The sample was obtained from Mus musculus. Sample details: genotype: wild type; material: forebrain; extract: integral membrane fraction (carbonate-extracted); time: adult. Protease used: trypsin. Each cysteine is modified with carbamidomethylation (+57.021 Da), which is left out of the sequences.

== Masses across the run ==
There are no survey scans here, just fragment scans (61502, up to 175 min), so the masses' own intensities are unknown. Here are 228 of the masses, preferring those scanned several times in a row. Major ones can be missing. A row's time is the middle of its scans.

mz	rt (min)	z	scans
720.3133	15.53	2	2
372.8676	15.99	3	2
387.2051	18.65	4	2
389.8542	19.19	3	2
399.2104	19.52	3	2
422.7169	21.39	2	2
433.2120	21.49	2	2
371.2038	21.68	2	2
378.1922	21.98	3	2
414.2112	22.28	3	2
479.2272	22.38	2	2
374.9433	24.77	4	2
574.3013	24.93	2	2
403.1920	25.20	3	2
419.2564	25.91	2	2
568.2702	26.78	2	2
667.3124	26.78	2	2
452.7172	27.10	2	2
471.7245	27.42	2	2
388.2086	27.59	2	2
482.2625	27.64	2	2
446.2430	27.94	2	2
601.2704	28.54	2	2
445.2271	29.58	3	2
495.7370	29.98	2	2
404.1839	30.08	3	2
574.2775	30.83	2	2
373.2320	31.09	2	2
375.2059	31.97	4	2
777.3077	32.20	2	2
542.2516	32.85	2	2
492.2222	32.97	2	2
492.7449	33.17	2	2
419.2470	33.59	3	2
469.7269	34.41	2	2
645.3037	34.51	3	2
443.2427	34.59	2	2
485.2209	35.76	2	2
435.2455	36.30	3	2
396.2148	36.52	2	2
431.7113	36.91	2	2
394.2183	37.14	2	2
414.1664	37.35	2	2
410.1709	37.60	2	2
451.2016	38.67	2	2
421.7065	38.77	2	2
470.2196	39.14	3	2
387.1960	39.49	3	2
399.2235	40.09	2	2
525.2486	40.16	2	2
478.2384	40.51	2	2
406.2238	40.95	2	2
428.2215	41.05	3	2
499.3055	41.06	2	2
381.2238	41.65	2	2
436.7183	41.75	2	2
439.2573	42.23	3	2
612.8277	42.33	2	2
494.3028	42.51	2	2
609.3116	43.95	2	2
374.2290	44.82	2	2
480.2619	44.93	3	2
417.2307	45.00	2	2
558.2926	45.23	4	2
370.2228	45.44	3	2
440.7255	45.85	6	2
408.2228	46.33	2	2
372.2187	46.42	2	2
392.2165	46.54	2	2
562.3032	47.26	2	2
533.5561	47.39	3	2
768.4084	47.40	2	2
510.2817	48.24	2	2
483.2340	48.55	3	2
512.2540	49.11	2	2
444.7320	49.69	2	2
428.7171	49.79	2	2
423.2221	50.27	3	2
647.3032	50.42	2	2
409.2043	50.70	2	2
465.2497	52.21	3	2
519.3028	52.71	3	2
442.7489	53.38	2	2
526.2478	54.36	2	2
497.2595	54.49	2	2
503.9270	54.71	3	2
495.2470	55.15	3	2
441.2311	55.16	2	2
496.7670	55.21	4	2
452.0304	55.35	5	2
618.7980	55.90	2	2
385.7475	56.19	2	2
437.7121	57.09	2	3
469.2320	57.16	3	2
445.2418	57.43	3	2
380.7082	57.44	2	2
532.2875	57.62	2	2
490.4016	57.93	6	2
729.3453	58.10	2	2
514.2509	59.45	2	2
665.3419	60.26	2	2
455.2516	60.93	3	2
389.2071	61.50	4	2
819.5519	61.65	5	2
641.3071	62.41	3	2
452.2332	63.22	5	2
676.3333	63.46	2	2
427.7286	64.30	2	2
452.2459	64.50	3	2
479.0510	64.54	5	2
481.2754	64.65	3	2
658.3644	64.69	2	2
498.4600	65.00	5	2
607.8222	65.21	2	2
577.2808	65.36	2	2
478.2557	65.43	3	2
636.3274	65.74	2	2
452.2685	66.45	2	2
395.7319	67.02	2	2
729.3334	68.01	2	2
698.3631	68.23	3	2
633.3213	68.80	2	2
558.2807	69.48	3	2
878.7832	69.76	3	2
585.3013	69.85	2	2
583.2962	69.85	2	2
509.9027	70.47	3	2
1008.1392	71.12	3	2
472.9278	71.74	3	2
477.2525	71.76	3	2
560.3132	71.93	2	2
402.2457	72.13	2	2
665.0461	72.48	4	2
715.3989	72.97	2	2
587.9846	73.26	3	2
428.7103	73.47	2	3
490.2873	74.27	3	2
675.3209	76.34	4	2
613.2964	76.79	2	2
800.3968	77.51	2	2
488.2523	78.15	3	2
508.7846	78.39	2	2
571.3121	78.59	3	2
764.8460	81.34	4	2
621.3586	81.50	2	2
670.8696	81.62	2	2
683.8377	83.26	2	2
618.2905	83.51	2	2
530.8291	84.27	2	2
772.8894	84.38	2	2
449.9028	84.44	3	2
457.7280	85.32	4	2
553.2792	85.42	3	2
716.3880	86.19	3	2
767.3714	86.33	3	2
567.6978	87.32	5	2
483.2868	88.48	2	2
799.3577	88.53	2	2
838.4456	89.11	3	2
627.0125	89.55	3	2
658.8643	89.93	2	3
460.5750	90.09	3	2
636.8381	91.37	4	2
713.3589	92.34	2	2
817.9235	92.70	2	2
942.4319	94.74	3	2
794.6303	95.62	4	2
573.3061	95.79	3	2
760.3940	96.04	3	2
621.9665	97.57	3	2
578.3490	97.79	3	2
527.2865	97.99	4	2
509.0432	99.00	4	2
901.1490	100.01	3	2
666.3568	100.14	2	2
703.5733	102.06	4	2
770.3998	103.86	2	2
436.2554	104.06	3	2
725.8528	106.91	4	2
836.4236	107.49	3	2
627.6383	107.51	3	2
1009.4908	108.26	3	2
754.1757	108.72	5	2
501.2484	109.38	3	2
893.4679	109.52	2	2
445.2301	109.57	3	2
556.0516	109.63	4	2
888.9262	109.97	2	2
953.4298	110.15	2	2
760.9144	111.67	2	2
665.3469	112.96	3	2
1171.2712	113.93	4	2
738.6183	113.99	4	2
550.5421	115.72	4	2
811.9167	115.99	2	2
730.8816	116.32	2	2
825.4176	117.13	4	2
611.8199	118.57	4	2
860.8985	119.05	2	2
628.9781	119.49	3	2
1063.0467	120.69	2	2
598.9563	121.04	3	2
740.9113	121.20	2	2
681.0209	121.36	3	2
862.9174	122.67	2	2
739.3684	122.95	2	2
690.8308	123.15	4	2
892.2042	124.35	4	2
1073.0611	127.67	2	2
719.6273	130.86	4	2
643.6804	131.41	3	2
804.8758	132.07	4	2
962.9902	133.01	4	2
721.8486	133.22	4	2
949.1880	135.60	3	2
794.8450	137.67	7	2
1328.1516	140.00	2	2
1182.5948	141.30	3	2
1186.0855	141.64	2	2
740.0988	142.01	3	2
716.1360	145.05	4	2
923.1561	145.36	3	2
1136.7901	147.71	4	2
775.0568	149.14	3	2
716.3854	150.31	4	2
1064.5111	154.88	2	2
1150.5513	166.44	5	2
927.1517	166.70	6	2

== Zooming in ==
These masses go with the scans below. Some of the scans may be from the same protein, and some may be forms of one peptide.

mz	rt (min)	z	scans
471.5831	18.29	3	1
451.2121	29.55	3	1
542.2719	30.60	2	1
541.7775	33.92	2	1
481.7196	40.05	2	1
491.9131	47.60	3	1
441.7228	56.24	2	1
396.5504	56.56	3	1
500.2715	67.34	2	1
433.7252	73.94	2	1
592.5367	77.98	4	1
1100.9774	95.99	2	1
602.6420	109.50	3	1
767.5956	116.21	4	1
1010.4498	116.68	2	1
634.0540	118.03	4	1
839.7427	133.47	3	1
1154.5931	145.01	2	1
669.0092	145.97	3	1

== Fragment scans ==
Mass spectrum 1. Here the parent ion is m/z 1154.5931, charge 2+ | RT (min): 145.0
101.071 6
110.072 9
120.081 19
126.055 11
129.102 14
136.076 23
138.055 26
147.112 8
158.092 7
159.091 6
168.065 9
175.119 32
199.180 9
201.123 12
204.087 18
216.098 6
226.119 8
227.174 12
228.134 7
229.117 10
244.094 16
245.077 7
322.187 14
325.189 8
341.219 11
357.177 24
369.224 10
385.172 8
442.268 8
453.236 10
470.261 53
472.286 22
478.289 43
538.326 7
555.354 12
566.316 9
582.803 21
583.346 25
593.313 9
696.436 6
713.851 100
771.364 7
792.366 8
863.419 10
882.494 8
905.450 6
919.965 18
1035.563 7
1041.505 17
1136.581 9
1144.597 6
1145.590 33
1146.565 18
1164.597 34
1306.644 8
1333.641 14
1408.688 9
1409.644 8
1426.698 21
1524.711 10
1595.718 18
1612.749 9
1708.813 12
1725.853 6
Ranking: {"LLNEIIADFDEIISEDRFR": "near certain, 99%"}
Protein: Adenylate cyclase type 5 (Adcy5, P84309)
Fragment matches:
y11++	713.851
b4	470.261
y3	478.289
y9	1164.597
parent-H2O++	1145.590
y1	175.119
b5	583.346
LNE internal	357.177
y9++	582.803
y11	1426.698
F immonium	120.081
y15++	919.965
y13-NH3	1595.718
y17++	1041.505
NE internal	244.094
y2	322.187
y14-NH3	1708.813
IS internal	201.123
b2	227.174
a5	555.354
b3	341.219
b4-NH3	453.236
y12-NH3	1524.711
y14++	863.419
y4	593.313
y11-H2O	1408.688
a2	199.180
b5-NH3	566.316
y13	1612.749
b8	882.494
a4	442.268
y6-NH3	792.366
y11-NH3	1409.644
y8	1035.563
LN internal	228.134
DE internal	245.077
y1-NH3	158.092
y12++	771.364
y7-NH3	905.450
y14	1725.853
b10	1144.597
NE-CO internal	216.098
b6	696.436

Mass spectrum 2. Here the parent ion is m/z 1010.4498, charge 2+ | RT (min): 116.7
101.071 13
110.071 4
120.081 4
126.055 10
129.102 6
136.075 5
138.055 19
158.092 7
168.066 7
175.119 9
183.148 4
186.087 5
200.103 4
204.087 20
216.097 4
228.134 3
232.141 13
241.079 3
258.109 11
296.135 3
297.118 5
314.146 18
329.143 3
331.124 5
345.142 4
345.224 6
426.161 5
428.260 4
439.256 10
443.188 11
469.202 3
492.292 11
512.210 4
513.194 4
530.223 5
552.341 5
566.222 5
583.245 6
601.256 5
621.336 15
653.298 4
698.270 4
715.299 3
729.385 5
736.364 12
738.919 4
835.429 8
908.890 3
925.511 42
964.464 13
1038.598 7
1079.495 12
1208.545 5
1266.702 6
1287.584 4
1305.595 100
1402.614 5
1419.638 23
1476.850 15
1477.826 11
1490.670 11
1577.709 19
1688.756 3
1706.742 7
Ranking: {"NAQESANPEDEVDEFLGR": "near certain, 99%"}
Protein: Adenylate cyclase type 5 (Adcy5, P84309)
Fragment matches:
y11	1305.595
y12	1419.638
y14	1577.709
b3	314.146
y5	621.336
y2	232.141
Q immonium	101.071
y8	964.464
y6	736.364
y9	1079.495
y4	492.292
y13	1490.670
QE internal	258.109
b4	443.188
y1	175.119
y7	835.429
a2	158.092
y15	1706.742
b6-H2O	583.245
y3	345.224
b5	530.223
b2	186.087
y10	1208.545
b4-NH3	426.161
y12-NH3	1402.614
b6	601.256
b3-NH3	297.118
b7-NH3	698.270
AQ internal	200.103
b5-H2O	512.210
y11-H2O	1287.584
y11++	653.298
F immonium	120.081
b5-NH3	513.194
QES internal	345.142
b7	715.299
AQE internal	329.143
b3-H2O	296.135

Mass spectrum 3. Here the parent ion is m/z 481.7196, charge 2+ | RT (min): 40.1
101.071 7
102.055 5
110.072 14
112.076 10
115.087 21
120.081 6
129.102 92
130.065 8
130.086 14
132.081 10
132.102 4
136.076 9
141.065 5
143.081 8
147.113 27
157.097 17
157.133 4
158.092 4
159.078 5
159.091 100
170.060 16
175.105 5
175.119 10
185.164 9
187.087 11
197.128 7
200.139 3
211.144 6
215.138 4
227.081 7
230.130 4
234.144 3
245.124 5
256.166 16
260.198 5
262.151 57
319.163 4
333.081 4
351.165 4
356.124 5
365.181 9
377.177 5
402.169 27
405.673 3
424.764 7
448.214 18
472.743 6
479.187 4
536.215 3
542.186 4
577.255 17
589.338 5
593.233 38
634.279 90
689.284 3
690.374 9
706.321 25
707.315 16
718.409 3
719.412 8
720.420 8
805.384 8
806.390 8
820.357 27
Ranking: {"AAWGEADSR": "near certain, 99%"}
Protein: Adenylate cyclase type 5 (Adcy5, P84309)
Fragment matches:
W immonium	159.091
y6	634.279
y2	262.151
y7	820.357
y7-NH3++	402.169
a2	115.087
y4	448.214
y5	577.255
y1	175.119
b2	143.081
E immonium	102.055
y3	377.177
y2-NH3	245.124
y1-NH3	158.092

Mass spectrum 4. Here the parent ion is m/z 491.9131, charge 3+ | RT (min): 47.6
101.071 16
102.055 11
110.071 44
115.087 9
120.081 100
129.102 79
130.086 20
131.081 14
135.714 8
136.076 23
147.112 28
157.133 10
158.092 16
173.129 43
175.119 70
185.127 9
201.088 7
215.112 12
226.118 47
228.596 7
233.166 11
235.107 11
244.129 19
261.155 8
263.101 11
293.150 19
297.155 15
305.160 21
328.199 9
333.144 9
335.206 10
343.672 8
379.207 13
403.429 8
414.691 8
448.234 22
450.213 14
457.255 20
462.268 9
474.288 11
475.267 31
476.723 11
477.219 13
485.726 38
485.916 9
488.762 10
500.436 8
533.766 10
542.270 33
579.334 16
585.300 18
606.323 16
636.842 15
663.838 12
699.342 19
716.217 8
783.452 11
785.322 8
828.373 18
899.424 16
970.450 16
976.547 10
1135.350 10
Ranking: {"FDKLAAENHCLR": "near certain, 99%"}
Protein: Adenylate cyclase type 5 (Adcy5, P84309) (or a close relative)
Fragment matches:
F immonium	120.081
y1	175.119
H immonium	110.071
y8++	485.726
y9++	542.270
y3	448.234
y4++	293.150
y5	699.342
b4-NH3++	244.129
y6	828.373
y4	585.300
y1-NH3	158.092
y8	970.450
y10++	606.323
y7	899.424
y7++	450.213
y8-NH3++	477.219
y11++	663.838
a2	235.107
b2	263.101
y8-H2O++	476.723
E immonium	102.055
y9-NH3++	533.766
LA-CO internal	157.133
LA internal	185.127
parent-H2O+++	485.916
y6++	414.691
AE internal	201.088

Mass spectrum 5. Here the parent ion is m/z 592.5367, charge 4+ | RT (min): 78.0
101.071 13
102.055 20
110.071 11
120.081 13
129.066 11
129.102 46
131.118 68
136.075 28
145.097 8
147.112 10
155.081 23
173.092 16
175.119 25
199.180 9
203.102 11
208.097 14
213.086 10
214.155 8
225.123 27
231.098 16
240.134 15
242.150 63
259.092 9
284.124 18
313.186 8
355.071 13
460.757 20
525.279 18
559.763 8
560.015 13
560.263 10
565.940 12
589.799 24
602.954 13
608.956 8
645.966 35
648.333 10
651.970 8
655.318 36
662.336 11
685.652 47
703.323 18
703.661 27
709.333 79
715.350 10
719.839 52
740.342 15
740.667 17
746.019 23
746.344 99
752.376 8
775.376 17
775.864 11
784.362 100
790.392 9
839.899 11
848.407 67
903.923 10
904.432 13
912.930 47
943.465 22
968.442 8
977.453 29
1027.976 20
Ranking: {"LQATEEKEEMEELQAYNRR": "near certain, 99%"}
Protein: Adenylate cyclase type 5 (Adcy5, P84309)
Fragment matches:
y12++	784.362
y17+++	709.333
y13++	848.407
b2	242.150
y11++	719.839
y16+++	685.652
y14++	912.930
y10++	655.318
y15++	977.453
Y immonium	136.075
b2-NH3	225.123
y1	175.119
y9++	589.799
AT-H2O internal	155.081
E immonium	102.055
y7++	460.757
y16++	1027.976
y8++	525.279
AT internal	173.092
TE internal	231.098
Q immonium	101.071
y14-H2O++ 13C	904.432
y13+++	565.940
y13-NH3++	839.899
TE-CO internal	203.102
y5-NH3	662.336
y14-H2O++	903.923
TE-H2O internal	213.086
EE internal	259.092
y6-NH3	790.392
y15+++	651.970
y15-H2O++	968.442
a2	214.155
b3	313.186
AT-CO internal	145.097
y14+++	608.956

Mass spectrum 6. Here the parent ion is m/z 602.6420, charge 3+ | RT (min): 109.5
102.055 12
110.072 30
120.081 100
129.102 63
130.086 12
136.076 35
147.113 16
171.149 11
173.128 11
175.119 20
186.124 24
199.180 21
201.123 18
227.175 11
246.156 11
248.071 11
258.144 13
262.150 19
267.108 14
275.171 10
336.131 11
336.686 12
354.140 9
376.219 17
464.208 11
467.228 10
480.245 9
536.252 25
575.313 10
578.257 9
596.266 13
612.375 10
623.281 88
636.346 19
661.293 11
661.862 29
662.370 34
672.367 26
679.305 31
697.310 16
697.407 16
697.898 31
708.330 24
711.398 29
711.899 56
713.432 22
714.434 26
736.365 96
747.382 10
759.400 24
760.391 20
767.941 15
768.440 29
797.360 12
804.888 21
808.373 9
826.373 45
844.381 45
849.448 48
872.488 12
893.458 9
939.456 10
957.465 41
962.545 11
Ranking: {"EHSIETFLILSCTQK": "near certain, 99%"}
Protein: Adenylate cyclase type 5 (Adcy5, P84309)
Fragment matches:
F immonium	120.081
y6	736.365
y5	623.281
y1-H2O	129.102
y7	849.448
b7-H2O	826.373
b7	844.381
b8	957.465
b6-H2O	679.305
H immonium	110.072
y4	536.252
LI-CO internal	199.180
SI internal	201.123
y3	376.219
b6	697.310
y1	147.113
b2	267.108
y2-NH3	258.144
b5	596.266
a1	102.055
y1-NH3	130.086
SC internal	248.071
b3-H2O	336.131
SI-CO internal	173.128
LI internal	227.175
b4	467.228
b8-H2O	939.456
y2	275.171
b5-H2O	578.257
b3	354.140
Another precursor seems to contribute: RLVSRPQDALEGVILSPSLEAR (4+, m/z 602.34): y1 175.119, y2 246.156, y5 575.313, y6 672.367, y7 759.400, y8 872.488

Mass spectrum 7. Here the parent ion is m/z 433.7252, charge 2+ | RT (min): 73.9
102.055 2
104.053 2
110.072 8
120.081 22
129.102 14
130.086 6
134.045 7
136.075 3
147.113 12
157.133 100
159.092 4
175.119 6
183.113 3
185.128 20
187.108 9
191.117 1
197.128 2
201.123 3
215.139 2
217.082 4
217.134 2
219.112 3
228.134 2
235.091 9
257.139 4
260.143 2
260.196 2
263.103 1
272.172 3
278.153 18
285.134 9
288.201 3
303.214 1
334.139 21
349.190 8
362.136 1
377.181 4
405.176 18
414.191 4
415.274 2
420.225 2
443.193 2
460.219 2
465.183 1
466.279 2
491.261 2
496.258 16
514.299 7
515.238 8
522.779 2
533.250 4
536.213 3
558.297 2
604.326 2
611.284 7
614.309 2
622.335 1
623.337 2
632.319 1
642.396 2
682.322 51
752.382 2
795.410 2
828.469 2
Ranking: {"AIADFAMK": "near certain, 99%"}
Protein: Adenylate cyclase type 5 (Adcy5, P84309)
Fragment matches:
a2	157.133
y6	682.322
F immonium	120.081
ADF internal	334.139
b2	185.128
y2	278.153
ADFA internal	405.176
y4	496.258
y1-H2O	129.102
y1	147.113
y3	349.190
y5	611.284
y1-NH3	130.086
FA internal	219.112
y2-H2O	260.143
M immonium	104.053
y7	795.410
DFAM internal	465.183
DF internal	263.103
FA-CO internal	191.117

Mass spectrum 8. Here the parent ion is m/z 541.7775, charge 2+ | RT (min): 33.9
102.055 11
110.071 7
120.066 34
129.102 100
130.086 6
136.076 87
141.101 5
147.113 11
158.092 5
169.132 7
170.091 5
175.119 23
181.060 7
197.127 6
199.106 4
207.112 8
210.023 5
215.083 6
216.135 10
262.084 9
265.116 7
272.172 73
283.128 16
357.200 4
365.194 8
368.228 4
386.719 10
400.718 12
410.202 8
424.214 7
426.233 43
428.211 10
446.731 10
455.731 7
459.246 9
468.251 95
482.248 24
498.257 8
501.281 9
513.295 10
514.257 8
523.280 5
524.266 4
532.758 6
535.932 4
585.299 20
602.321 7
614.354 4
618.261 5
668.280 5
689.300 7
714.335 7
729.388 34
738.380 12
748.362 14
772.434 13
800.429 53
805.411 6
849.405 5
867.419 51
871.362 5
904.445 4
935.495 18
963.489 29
Ranking: {"TAPVEPSPER": "very likely, 90%"}
Protein: Consortin (Cnst, Q8CBC4)
Fragment matches:
y9-H2O	963.489
y9-H2O++	482.248
y1	175.119
y5	585.299
E immonium	102.055
y8-H2O++	446.731
b5	498.257
y6	714.335
y8++	455.731
y1-NH3	158.092

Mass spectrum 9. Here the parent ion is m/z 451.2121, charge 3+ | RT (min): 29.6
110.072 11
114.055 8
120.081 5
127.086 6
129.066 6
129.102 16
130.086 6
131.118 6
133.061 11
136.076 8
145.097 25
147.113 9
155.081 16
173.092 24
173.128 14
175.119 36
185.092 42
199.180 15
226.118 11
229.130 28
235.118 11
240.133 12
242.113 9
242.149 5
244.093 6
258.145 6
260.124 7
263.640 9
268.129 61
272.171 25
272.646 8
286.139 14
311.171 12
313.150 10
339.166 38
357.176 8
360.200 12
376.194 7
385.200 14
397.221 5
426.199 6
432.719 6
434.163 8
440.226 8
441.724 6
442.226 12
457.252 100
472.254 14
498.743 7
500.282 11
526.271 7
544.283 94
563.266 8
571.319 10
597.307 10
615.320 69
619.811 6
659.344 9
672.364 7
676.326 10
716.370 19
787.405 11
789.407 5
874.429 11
Ranking: {"DQPHSSEVAEPR": "very likely, 90%"}
Protein: Consortin (Cnst, Q8CBC4)
Fragment matches:
y1	175.119
y2	272.171
y7-H2O++	385.200
y4	472.254
y7	787.405
H immonium	110.072
y8	874.429
y5	571.319
a3	313.150
b2	244.093

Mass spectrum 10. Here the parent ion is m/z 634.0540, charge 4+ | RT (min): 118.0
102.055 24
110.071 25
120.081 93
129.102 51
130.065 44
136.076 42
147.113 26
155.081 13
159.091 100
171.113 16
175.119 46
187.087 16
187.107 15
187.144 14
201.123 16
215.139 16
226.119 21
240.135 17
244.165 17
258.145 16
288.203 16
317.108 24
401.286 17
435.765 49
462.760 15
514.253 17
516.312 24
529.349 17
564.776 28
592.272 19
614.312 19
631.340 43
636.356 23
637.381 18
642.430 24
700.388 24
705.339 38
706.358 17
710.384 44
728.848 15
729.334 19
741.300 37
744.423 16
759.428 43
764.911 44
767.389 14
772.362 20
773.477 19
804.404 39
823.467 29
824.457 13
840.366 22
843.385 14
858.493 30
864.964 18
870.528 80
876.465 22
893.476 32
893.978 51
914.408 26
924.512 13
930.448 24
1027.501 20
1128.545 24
Ranking: {"KWQFDVWSNDVTLANHMEAGGK": "near certain, 99%"}
Protein: Adenylate cyclase type 5 (Adcy5, P84309)
Fragment matches:
W immonium	159.091
F immonium	120.081
y1-H2O	129.102
b6	804.404
b5	705.339
y11++	564.776
y1	147.113
y9	914.408
H immonium	110.071
E immonium	102.055
y11	1128.545
SND internal	317.108
y15++	772.362
y10	1027.501
y6	592.272
y7	729.334
y12++	614.312
y10++	514.253
y14++	728.848
y2-NH3	187.107
y8	843.385

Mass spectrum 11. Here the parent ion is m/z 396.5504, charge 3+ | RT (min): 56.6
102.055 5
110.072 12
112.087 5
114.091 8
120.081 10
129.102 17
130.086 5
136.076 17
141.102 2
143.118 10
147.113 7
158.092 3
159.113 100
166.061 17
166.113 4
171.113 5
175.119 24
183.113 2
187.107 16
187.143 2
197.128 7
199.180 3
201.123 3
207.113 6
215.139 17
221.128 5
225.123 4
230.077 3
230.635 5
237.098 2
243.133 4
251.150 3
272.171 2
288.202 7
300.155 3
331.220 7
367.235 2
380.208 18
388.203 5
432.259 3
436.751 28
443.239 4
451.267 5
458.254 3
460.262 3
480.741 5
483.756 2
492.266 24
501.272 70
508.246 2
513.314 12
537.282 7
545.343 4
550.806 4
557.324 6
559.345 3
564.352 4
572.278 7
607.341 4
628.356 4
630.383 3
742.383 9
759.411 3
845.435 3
Ranking: {"SVELGLEERR": "near certain, 99%"}
Protein: Adenylate cyclase type 5 (Adcy5, P84309)
Fragment matches:
a2	159.113
y8++	501.272
y7++	436.751
y1	175.119
y8-H2O++	492.266
y6++	380.208
EL-CO internal	215.139
b2	187.107
LG-CO internal	143.118
y6-NH3	742.383
y4-NH3	572.278
y2	331.220
y3++	230.635
E immonium	102.055
R-NH3 immonium	112.087
LG internal	171.113
EL-H2O internal	225.123
y9++	550.806
EL internal	243.133
y2++	166.113
y3-NH3	443.239
ELG internal	300.155
y6	759.411
y1-NH3	158.092
y3	460.262

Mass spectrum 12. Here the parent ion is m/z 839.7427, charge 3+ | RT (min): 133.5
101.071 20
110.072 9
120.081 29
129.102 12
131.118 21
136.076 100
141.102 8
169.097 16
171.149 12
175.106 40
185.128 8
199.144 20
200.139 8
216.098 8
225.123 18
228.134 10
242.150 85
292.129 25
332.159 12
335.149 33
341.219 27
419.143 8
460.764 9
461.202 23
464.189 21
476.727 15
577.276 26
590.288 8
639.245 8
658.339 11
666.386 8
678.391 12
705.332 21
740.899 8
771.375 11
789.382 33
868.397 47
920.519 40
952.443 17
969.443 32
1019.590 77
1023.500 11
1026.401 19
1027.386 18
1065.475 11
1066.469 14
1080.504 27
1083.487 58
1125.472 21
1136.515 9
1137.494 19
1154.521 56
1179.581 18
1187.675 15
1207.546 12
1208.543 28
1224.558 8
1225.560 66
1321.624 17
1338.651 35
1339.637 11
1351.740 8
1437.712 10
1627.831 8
Ranking: {"IQVTTDMYQVLAANTYQLECR": "near certain, 99%"}
Protein: Adenylate cyclase type 5 (Adcy5, P84309)
Fragment matches:
Y immonium	136.076
b2	242.150
y10	1225.560
y8	1083.487
y9	1154.521
y6	868.397
y11	1338.651
y2	335.149
b7	789.382
y7	969.443
y10-NH3	1208.543
b3	341.219
b9	1080.504
y4	577.276
YQ internal	292.129
y5	705.332
y3	464.189
Q immonium	101.071
y9-NH3	1137.494
b2-NH3	225.123
b10	1179.581
b8	952.443
y11-NH3	1321.624
y8-NH3	1066.469
y10-H2O	1207.546
b6	658.339
b7-H2O	771.375
y8-H2O	1065.475
y12	1437.712
QV internal	228.134
y9-H2O	1136.515
QV-CO internal	200.139
NT internal	216.098
LA internal	185.128
Another precursor seems to contribute: KGPAPLNLEVPAYEFTSDDVVVVG (3+, m/z 839.44): y2 175.106, b7 678.391, b9 920.519, b10 1019.590, b12 1187.675

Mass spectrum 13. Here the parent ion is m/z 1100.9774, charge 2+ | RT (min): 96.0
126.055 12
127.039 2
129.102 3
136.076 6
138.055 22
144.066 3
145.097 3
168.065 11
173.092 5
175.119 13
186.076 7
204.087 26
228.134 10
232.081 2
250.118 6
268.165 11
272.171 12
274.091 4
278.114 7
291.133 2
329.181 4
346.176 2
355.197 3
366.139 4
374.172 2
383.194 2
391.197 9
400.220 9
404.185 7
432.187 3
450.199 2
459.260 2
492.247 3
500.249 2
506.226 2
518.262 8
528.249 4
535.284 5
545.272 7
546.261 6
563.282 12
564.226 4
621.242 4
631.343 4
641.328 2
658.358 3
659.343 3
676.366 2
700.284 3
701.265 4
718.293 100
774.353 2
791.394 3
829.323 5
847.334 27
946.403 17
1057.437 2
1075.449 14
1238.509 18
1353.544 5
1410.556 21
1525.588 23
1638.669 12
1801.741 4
Ranking: {"ATLNYLN(deam)GDYEVEPGCGGDR": "near certain, 99%"}
Protein: Adenylate cyclase type 5 (Adcy5, P84309)
Fragment matches:
y7	718.293
y8	847.334
y14	1525.588
y13	1410.556
y11	1238.509
y9	946.403
y10	1075.449
y1	175.119
y15	1638.669
b5	563.282
b3-H2O	268.165
LN internal	228.134
b4	400.220
LNY internal	391.197
NY internal	278.114
b5-H2O	545.272
y4	404.185
Y immonium	136.076
b5-NH3	546.261
NY-CO internal	250.118
y8-H2O	829.323
a5	535.284
y12	1353.544
b2	173.092
TLN internal	329.181
y5	564.226
y16	1801.741
y7-NH3	701.265
y6	621.242
b6-NH3	659.343
TLNY internal	492.247
b6-H2O	658.358
y7-H2O	700.284
a2	145.097
b7	791.394
b4-NH3	383.194
NYLN(deam) internal	506.226
b6	676.366
y10-H2O	1057.437

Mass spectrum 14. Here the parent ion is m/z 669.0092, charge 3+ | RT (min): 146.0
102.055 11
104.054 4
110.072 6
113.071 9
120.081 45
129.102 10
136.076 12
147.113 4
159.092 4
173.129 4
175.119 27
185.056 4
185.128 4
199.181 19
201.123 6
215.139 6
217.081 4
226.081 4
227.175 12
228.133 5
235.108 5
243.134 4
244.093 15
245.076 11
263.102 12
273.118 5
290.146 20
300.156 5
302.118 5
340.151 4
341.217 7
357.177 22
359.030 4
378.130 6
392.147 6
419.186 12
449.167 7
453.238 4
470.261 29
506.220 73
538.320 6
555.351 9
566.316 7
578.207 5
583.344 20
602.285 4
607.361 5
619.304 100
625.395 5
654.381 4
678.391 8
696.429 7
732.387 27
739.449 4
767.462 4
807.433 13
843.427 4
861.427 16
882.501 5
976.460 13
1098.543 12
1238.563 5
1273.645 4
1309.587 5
Relative to scan 1, the neutral mass is about 303.17 Da lighter. Shared peaks include scan 1's b2, b3, b4, b5, b6, b8 and y1. Shifted by that mass: that scan's y4 to 290.146 (y2 here), y8 to 732.387 (y6 here), y9 to 861.427 (y7 here), y13 to 1309.587 (y11 here).
Ranking: {"LLNEIIADFDEIISEDR": "near certain, 99%"}
Protein: Adenylate cyclase type 5 (Adcy5, P84309)
Fragment matches:
y5	619.304
y4	506.220
F immonium	120.081
b4	470.261
y1	175.119
y6	732.387
LNE internal	357.177
y2	290.146
b5	583.344
a2	199.181
y7	861.427
NE internal	244.093
y8	976.460
b2	227.175
DF internal	263.102
y3	419.186
DE internal	245.076
E immonium	102.055
a5	555.351
b6	696.429
ADFD internal	449.167
b3	341.217
b5-NH3	566.316
EI-CO internal	215.139
FDE internal	392.147
DFD internal	378.130
IS internal	201.123
y2-NH3	273.118
DF-CO internal	235.108
LN internal	228.133
IAD internal	300.156
b8	882.501
y11	1309.587
y10	1238.563
EI internal	243.134
b11	1273.645
y7-H2O	843.427
b4-NH3	453.238
IA internal	185.128
SE internal	217.081
IS-CO internal	173.129
b7	767.462
y5-NH3	602.285
NE-H2O internal	226.081

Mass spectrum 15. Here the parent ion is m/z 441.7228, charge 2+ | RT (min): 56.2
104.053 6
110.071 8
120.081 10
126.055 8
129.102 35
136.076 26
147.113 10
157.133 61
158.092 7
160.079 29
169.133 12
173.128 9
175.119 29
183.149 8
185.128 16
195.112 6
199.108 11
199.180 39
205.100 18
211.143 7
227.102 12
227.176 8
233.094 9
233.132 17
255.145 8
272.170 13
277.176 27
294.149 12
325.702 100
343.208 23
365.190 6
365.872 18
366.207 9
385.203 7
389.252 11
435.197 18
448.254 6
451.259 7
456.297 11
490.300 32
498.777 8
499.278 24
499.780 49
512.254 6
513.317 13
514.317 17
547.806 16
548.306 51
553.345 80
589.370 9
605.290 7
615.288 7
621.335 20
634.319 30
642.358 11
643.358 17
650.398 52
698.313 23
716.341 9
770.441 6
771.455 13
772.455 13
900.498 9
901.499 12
Against scan 7, this peptide measures about 16.00 Da heavier. The peaks in common include scan 7's b2 and y1. Shifted by that mass: scan 7's y2 to 294.149, y3 to 365.190, y4 to 512.254, y6 to 698.313.
Ranking: {"AIADFAM(ox)K": "very likely, 90%"}
Protein: Adenylate cyclase type 5 (Adcy5, P84309)
Fragment matches:
a2	157.133
y1-H2O	129.102
y6-CH4SO	634.319
y6	698.313
b2	185.128
y2	294.149
F immonium	120.081
y1	147.113
y4	512.254
y4-CH4SO	448.254
M immonium	104.053
y3	365.190
Another precursor seems to contribute: YRDPTTVTTLR (3+, m/z 441.57): y1 175.119, y3 389.252, b3 435.197, y4 490.300, y5 589.370

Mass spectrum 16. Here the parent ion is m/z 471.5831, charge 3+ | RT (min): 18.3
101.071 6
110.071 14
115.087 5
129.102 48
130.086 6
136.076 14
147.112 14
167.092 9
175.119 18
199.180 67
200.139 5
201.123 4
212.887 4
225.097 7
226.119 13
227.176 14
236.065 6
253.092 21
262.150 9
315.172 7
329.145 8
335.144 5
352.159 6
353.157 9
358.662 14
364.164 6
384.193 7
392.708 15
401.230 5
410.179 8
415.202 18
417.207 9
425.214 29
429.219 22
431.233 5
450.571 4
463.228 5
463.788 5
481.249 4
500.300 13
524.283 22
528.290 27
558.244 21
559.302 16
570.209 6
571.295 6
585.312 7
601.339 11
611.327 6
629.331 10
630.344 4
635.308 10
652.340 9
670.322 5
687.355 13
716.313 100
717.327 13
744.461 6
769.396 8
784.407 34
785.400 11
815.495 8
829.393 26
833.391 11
Ranking: {"RSGGAVTPQQQQR": "near certain, 99%"}
Protein: Adenylate cyclase type 5 (Adcy5, P84309)
Fragment matches:
y6	784.407
b6	528.290
b5	429.219
y1	175.119
y4	559.302
y6++	392.708
y5	687.355
a7	601.339
b7	629.331
y6-NH3++	384.193
y11++	585.312
b7++	315.172
Q immonium	101.071
b7-H2O	611.327
y3	431.233
y5-NH3	670.322

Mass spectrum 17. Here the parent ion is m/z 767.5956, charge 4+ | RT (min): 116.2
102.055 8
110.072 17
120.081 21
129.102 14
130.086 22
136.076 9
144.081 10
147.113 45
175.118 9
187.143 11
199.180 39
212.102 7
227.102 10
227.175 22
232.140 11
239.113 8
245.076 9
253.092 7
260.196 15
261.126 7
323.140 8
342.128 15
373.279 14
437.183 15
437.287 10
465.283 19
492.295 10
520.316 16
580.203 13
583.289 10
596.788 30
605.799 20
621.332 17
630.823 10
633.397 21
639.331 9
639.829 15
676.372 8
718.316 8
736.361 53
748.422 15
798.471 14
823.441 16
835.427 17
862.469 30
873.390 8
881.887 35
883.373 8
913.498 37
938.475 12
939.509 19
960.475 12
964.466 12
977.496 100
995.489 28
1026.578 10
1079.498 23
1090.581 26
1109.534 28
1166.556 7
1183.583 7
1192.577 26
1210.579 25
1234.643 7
Relative to scan 2, the neutral mass is about 1047.47 Da heavier. Shared peaks include that scan's y1, y2, y4, y5, y6, y7, y8 and y9.
Ranking: {"MGFEDPKDKNAQESANPEDEVDEFLGR": "very likely, 90%"}
Protein: Adenylate cyclase type 5 (Adcy5, P84309)
Fragment matches:
y6	736.361
b16++	881.887
y9	1079.498
F immonium	120.081
y5	621.332
y7	835.427
b5	580.203
y8	964.466
y2	232.140
y4	492.295
y1	175.118
E immonium	102.055

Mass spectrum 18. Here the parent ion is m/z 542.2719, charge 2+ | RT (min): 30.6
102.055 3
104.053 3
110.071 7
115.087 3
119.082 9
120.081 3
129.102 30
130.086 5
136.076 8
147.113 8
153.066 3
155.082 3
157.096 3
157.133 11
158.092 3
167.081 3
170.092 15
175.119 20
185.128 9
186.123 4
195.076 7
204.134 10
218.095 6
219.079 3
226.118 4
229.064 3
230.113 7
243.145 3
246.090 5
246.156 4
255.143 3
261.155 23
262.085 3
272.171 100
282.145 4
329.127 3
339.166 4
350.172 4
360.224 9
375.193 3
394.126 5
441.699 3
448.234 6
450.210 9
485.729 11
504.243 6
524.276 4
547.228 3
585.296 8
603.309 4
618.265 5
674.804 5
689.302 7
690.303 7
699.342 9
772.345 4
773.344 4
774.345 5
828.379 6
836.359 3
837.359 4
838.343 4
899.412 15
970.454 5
Compared with scan 4, this peptide measures about 390.19 Da lighter. The peaks in common include scan 4's y3, y4, y5, y6, y7, y7++, y8 and y8++.
Ranking: {"LAAENHCLR": "near certain, 99%"}
Protein: Adenylate cyclase type 5 (Adcy5, P84309) (or a close relative)
Fragment matches:
y1	175.119
y7	899.412
a2	157.133
y8++	485.729
y7++	450.210
b2	185.128
y5	699.342
y4	585.296
H immonium	110.071
y3	448.234
y6	828.379
y8	970.454
y5++	350.172
E immonium	102.055
y1-NH3	158.092
y7-NH3++	441.699

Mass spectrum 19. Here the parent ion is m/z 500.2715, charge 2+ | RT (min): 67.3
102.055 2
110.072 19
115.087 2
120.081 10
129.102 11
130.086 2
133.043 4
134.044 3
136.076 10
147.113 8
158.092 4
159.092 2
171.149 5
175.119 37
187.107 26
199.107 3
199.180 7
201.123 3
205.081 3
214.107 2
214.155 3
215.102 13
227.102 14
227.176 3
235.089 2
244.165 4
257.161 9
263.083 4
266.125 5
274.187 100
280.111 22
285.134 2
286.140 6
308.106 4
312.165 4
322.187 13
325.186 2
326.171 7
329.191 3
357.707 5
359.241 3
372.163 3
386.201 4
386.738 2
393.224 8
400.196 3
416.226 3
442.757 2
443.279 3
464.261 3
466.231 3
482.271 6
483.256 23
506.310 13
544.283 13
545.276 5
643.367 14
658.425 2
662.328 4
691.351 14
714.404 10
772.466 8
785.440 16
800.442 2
Ranking: {"DVAAHFLAR": "near certain, 99%"}
Protein: Adenylate cyclase type 5 (Adcy5, P84309) (or a close relative)
Fragment matches:
y1	175.119
a2	187.107
H immonium	110.072
y7	785.440
y5	643.367
y4	506.310
y5++	322.187
b2	215.102
y6	714.404
F immonium	120.081
y7++	393.224
b3	286.140
y6++	357.707
y1-NH3	158.092
y3	359.241
y8++	442.757
Another precursor seems to contribute: CFFGASPGR (2+, m/z 499.73): b2 308.106, y3 329.191, y4 416.226, y6 544.283, y7 691.351

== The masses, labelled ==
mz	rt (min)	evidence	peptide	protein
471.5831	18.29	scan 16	RSGGAVTPQQQQR	Adcy5
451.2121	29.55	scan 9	DQPHSSEVAEPR	Cnst
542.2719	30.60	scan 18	LAAENHCLR	Adcy5 (or a close relative)
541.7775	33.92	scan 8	TAPVEPSPER	Cnst
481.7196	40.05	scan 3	AAWGEADSR	Adcy5
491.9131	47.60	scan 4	FDKLAAENHCLR	Adcy5 (or a close relative)
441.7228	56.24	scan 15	AIADFAM(ox)K	Adcy5
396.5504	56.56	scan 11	SVELGLEERR	Adcy5
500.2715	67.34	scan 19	DVAAHFLAR	Adcy5 (or a close relative)
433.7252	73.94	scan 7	AIADFAMK	Adcy5
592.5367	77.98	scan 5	LQATEEKEEMEELQAYNRR	Adcy5
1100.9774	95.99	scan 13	ATLNYLN(deam)GDYEVEPGCGGDR	Adcy5
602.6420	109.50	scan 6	EHSIETFLILSCTQK	Adcy5
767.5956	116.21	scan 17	MGFEDPKDKNAQESANPEDEVDEFLGR	Adcy5
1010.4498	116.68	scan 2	NAQESANPEDEVDEFLGR	Adcy5
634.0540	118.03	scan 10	KWQFDVWSNDVTLANHMEAGGK	Adcy5
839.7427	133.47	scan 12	IQVTTDMYQVLAANTYQLECR	Adcy5
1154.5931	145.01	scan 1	LLNEIIADFDEIISEDRFR	Adcy5
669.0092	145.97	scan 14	LLNEIIADFDEIISEDR	Adcy5

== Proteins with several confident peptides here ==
- Scans 1, 2, 3, 4, 5, 6, 7, 10, 11, 12, 13, 14, 15, 16, 17, 18 and 19: 16 peptides of Adenylate cyclase type 5 (Adcy5, P84309). These scans cover residues 30-38, 56-68, 156-165, 502-513, 580-601, 610-629, 635-649, 697-723, 1021-1039, 1048-1056, 1100-1118, 1151-1158 and 1219-1239 of its 1262 residues. 3 of the peptides could also come from a close relative.
- Scans 8 and 9: 2 peptides of Consortin (Cnst, Q8CBC4). These scans cover residues 273-282 and 459-470 of its 711 residues.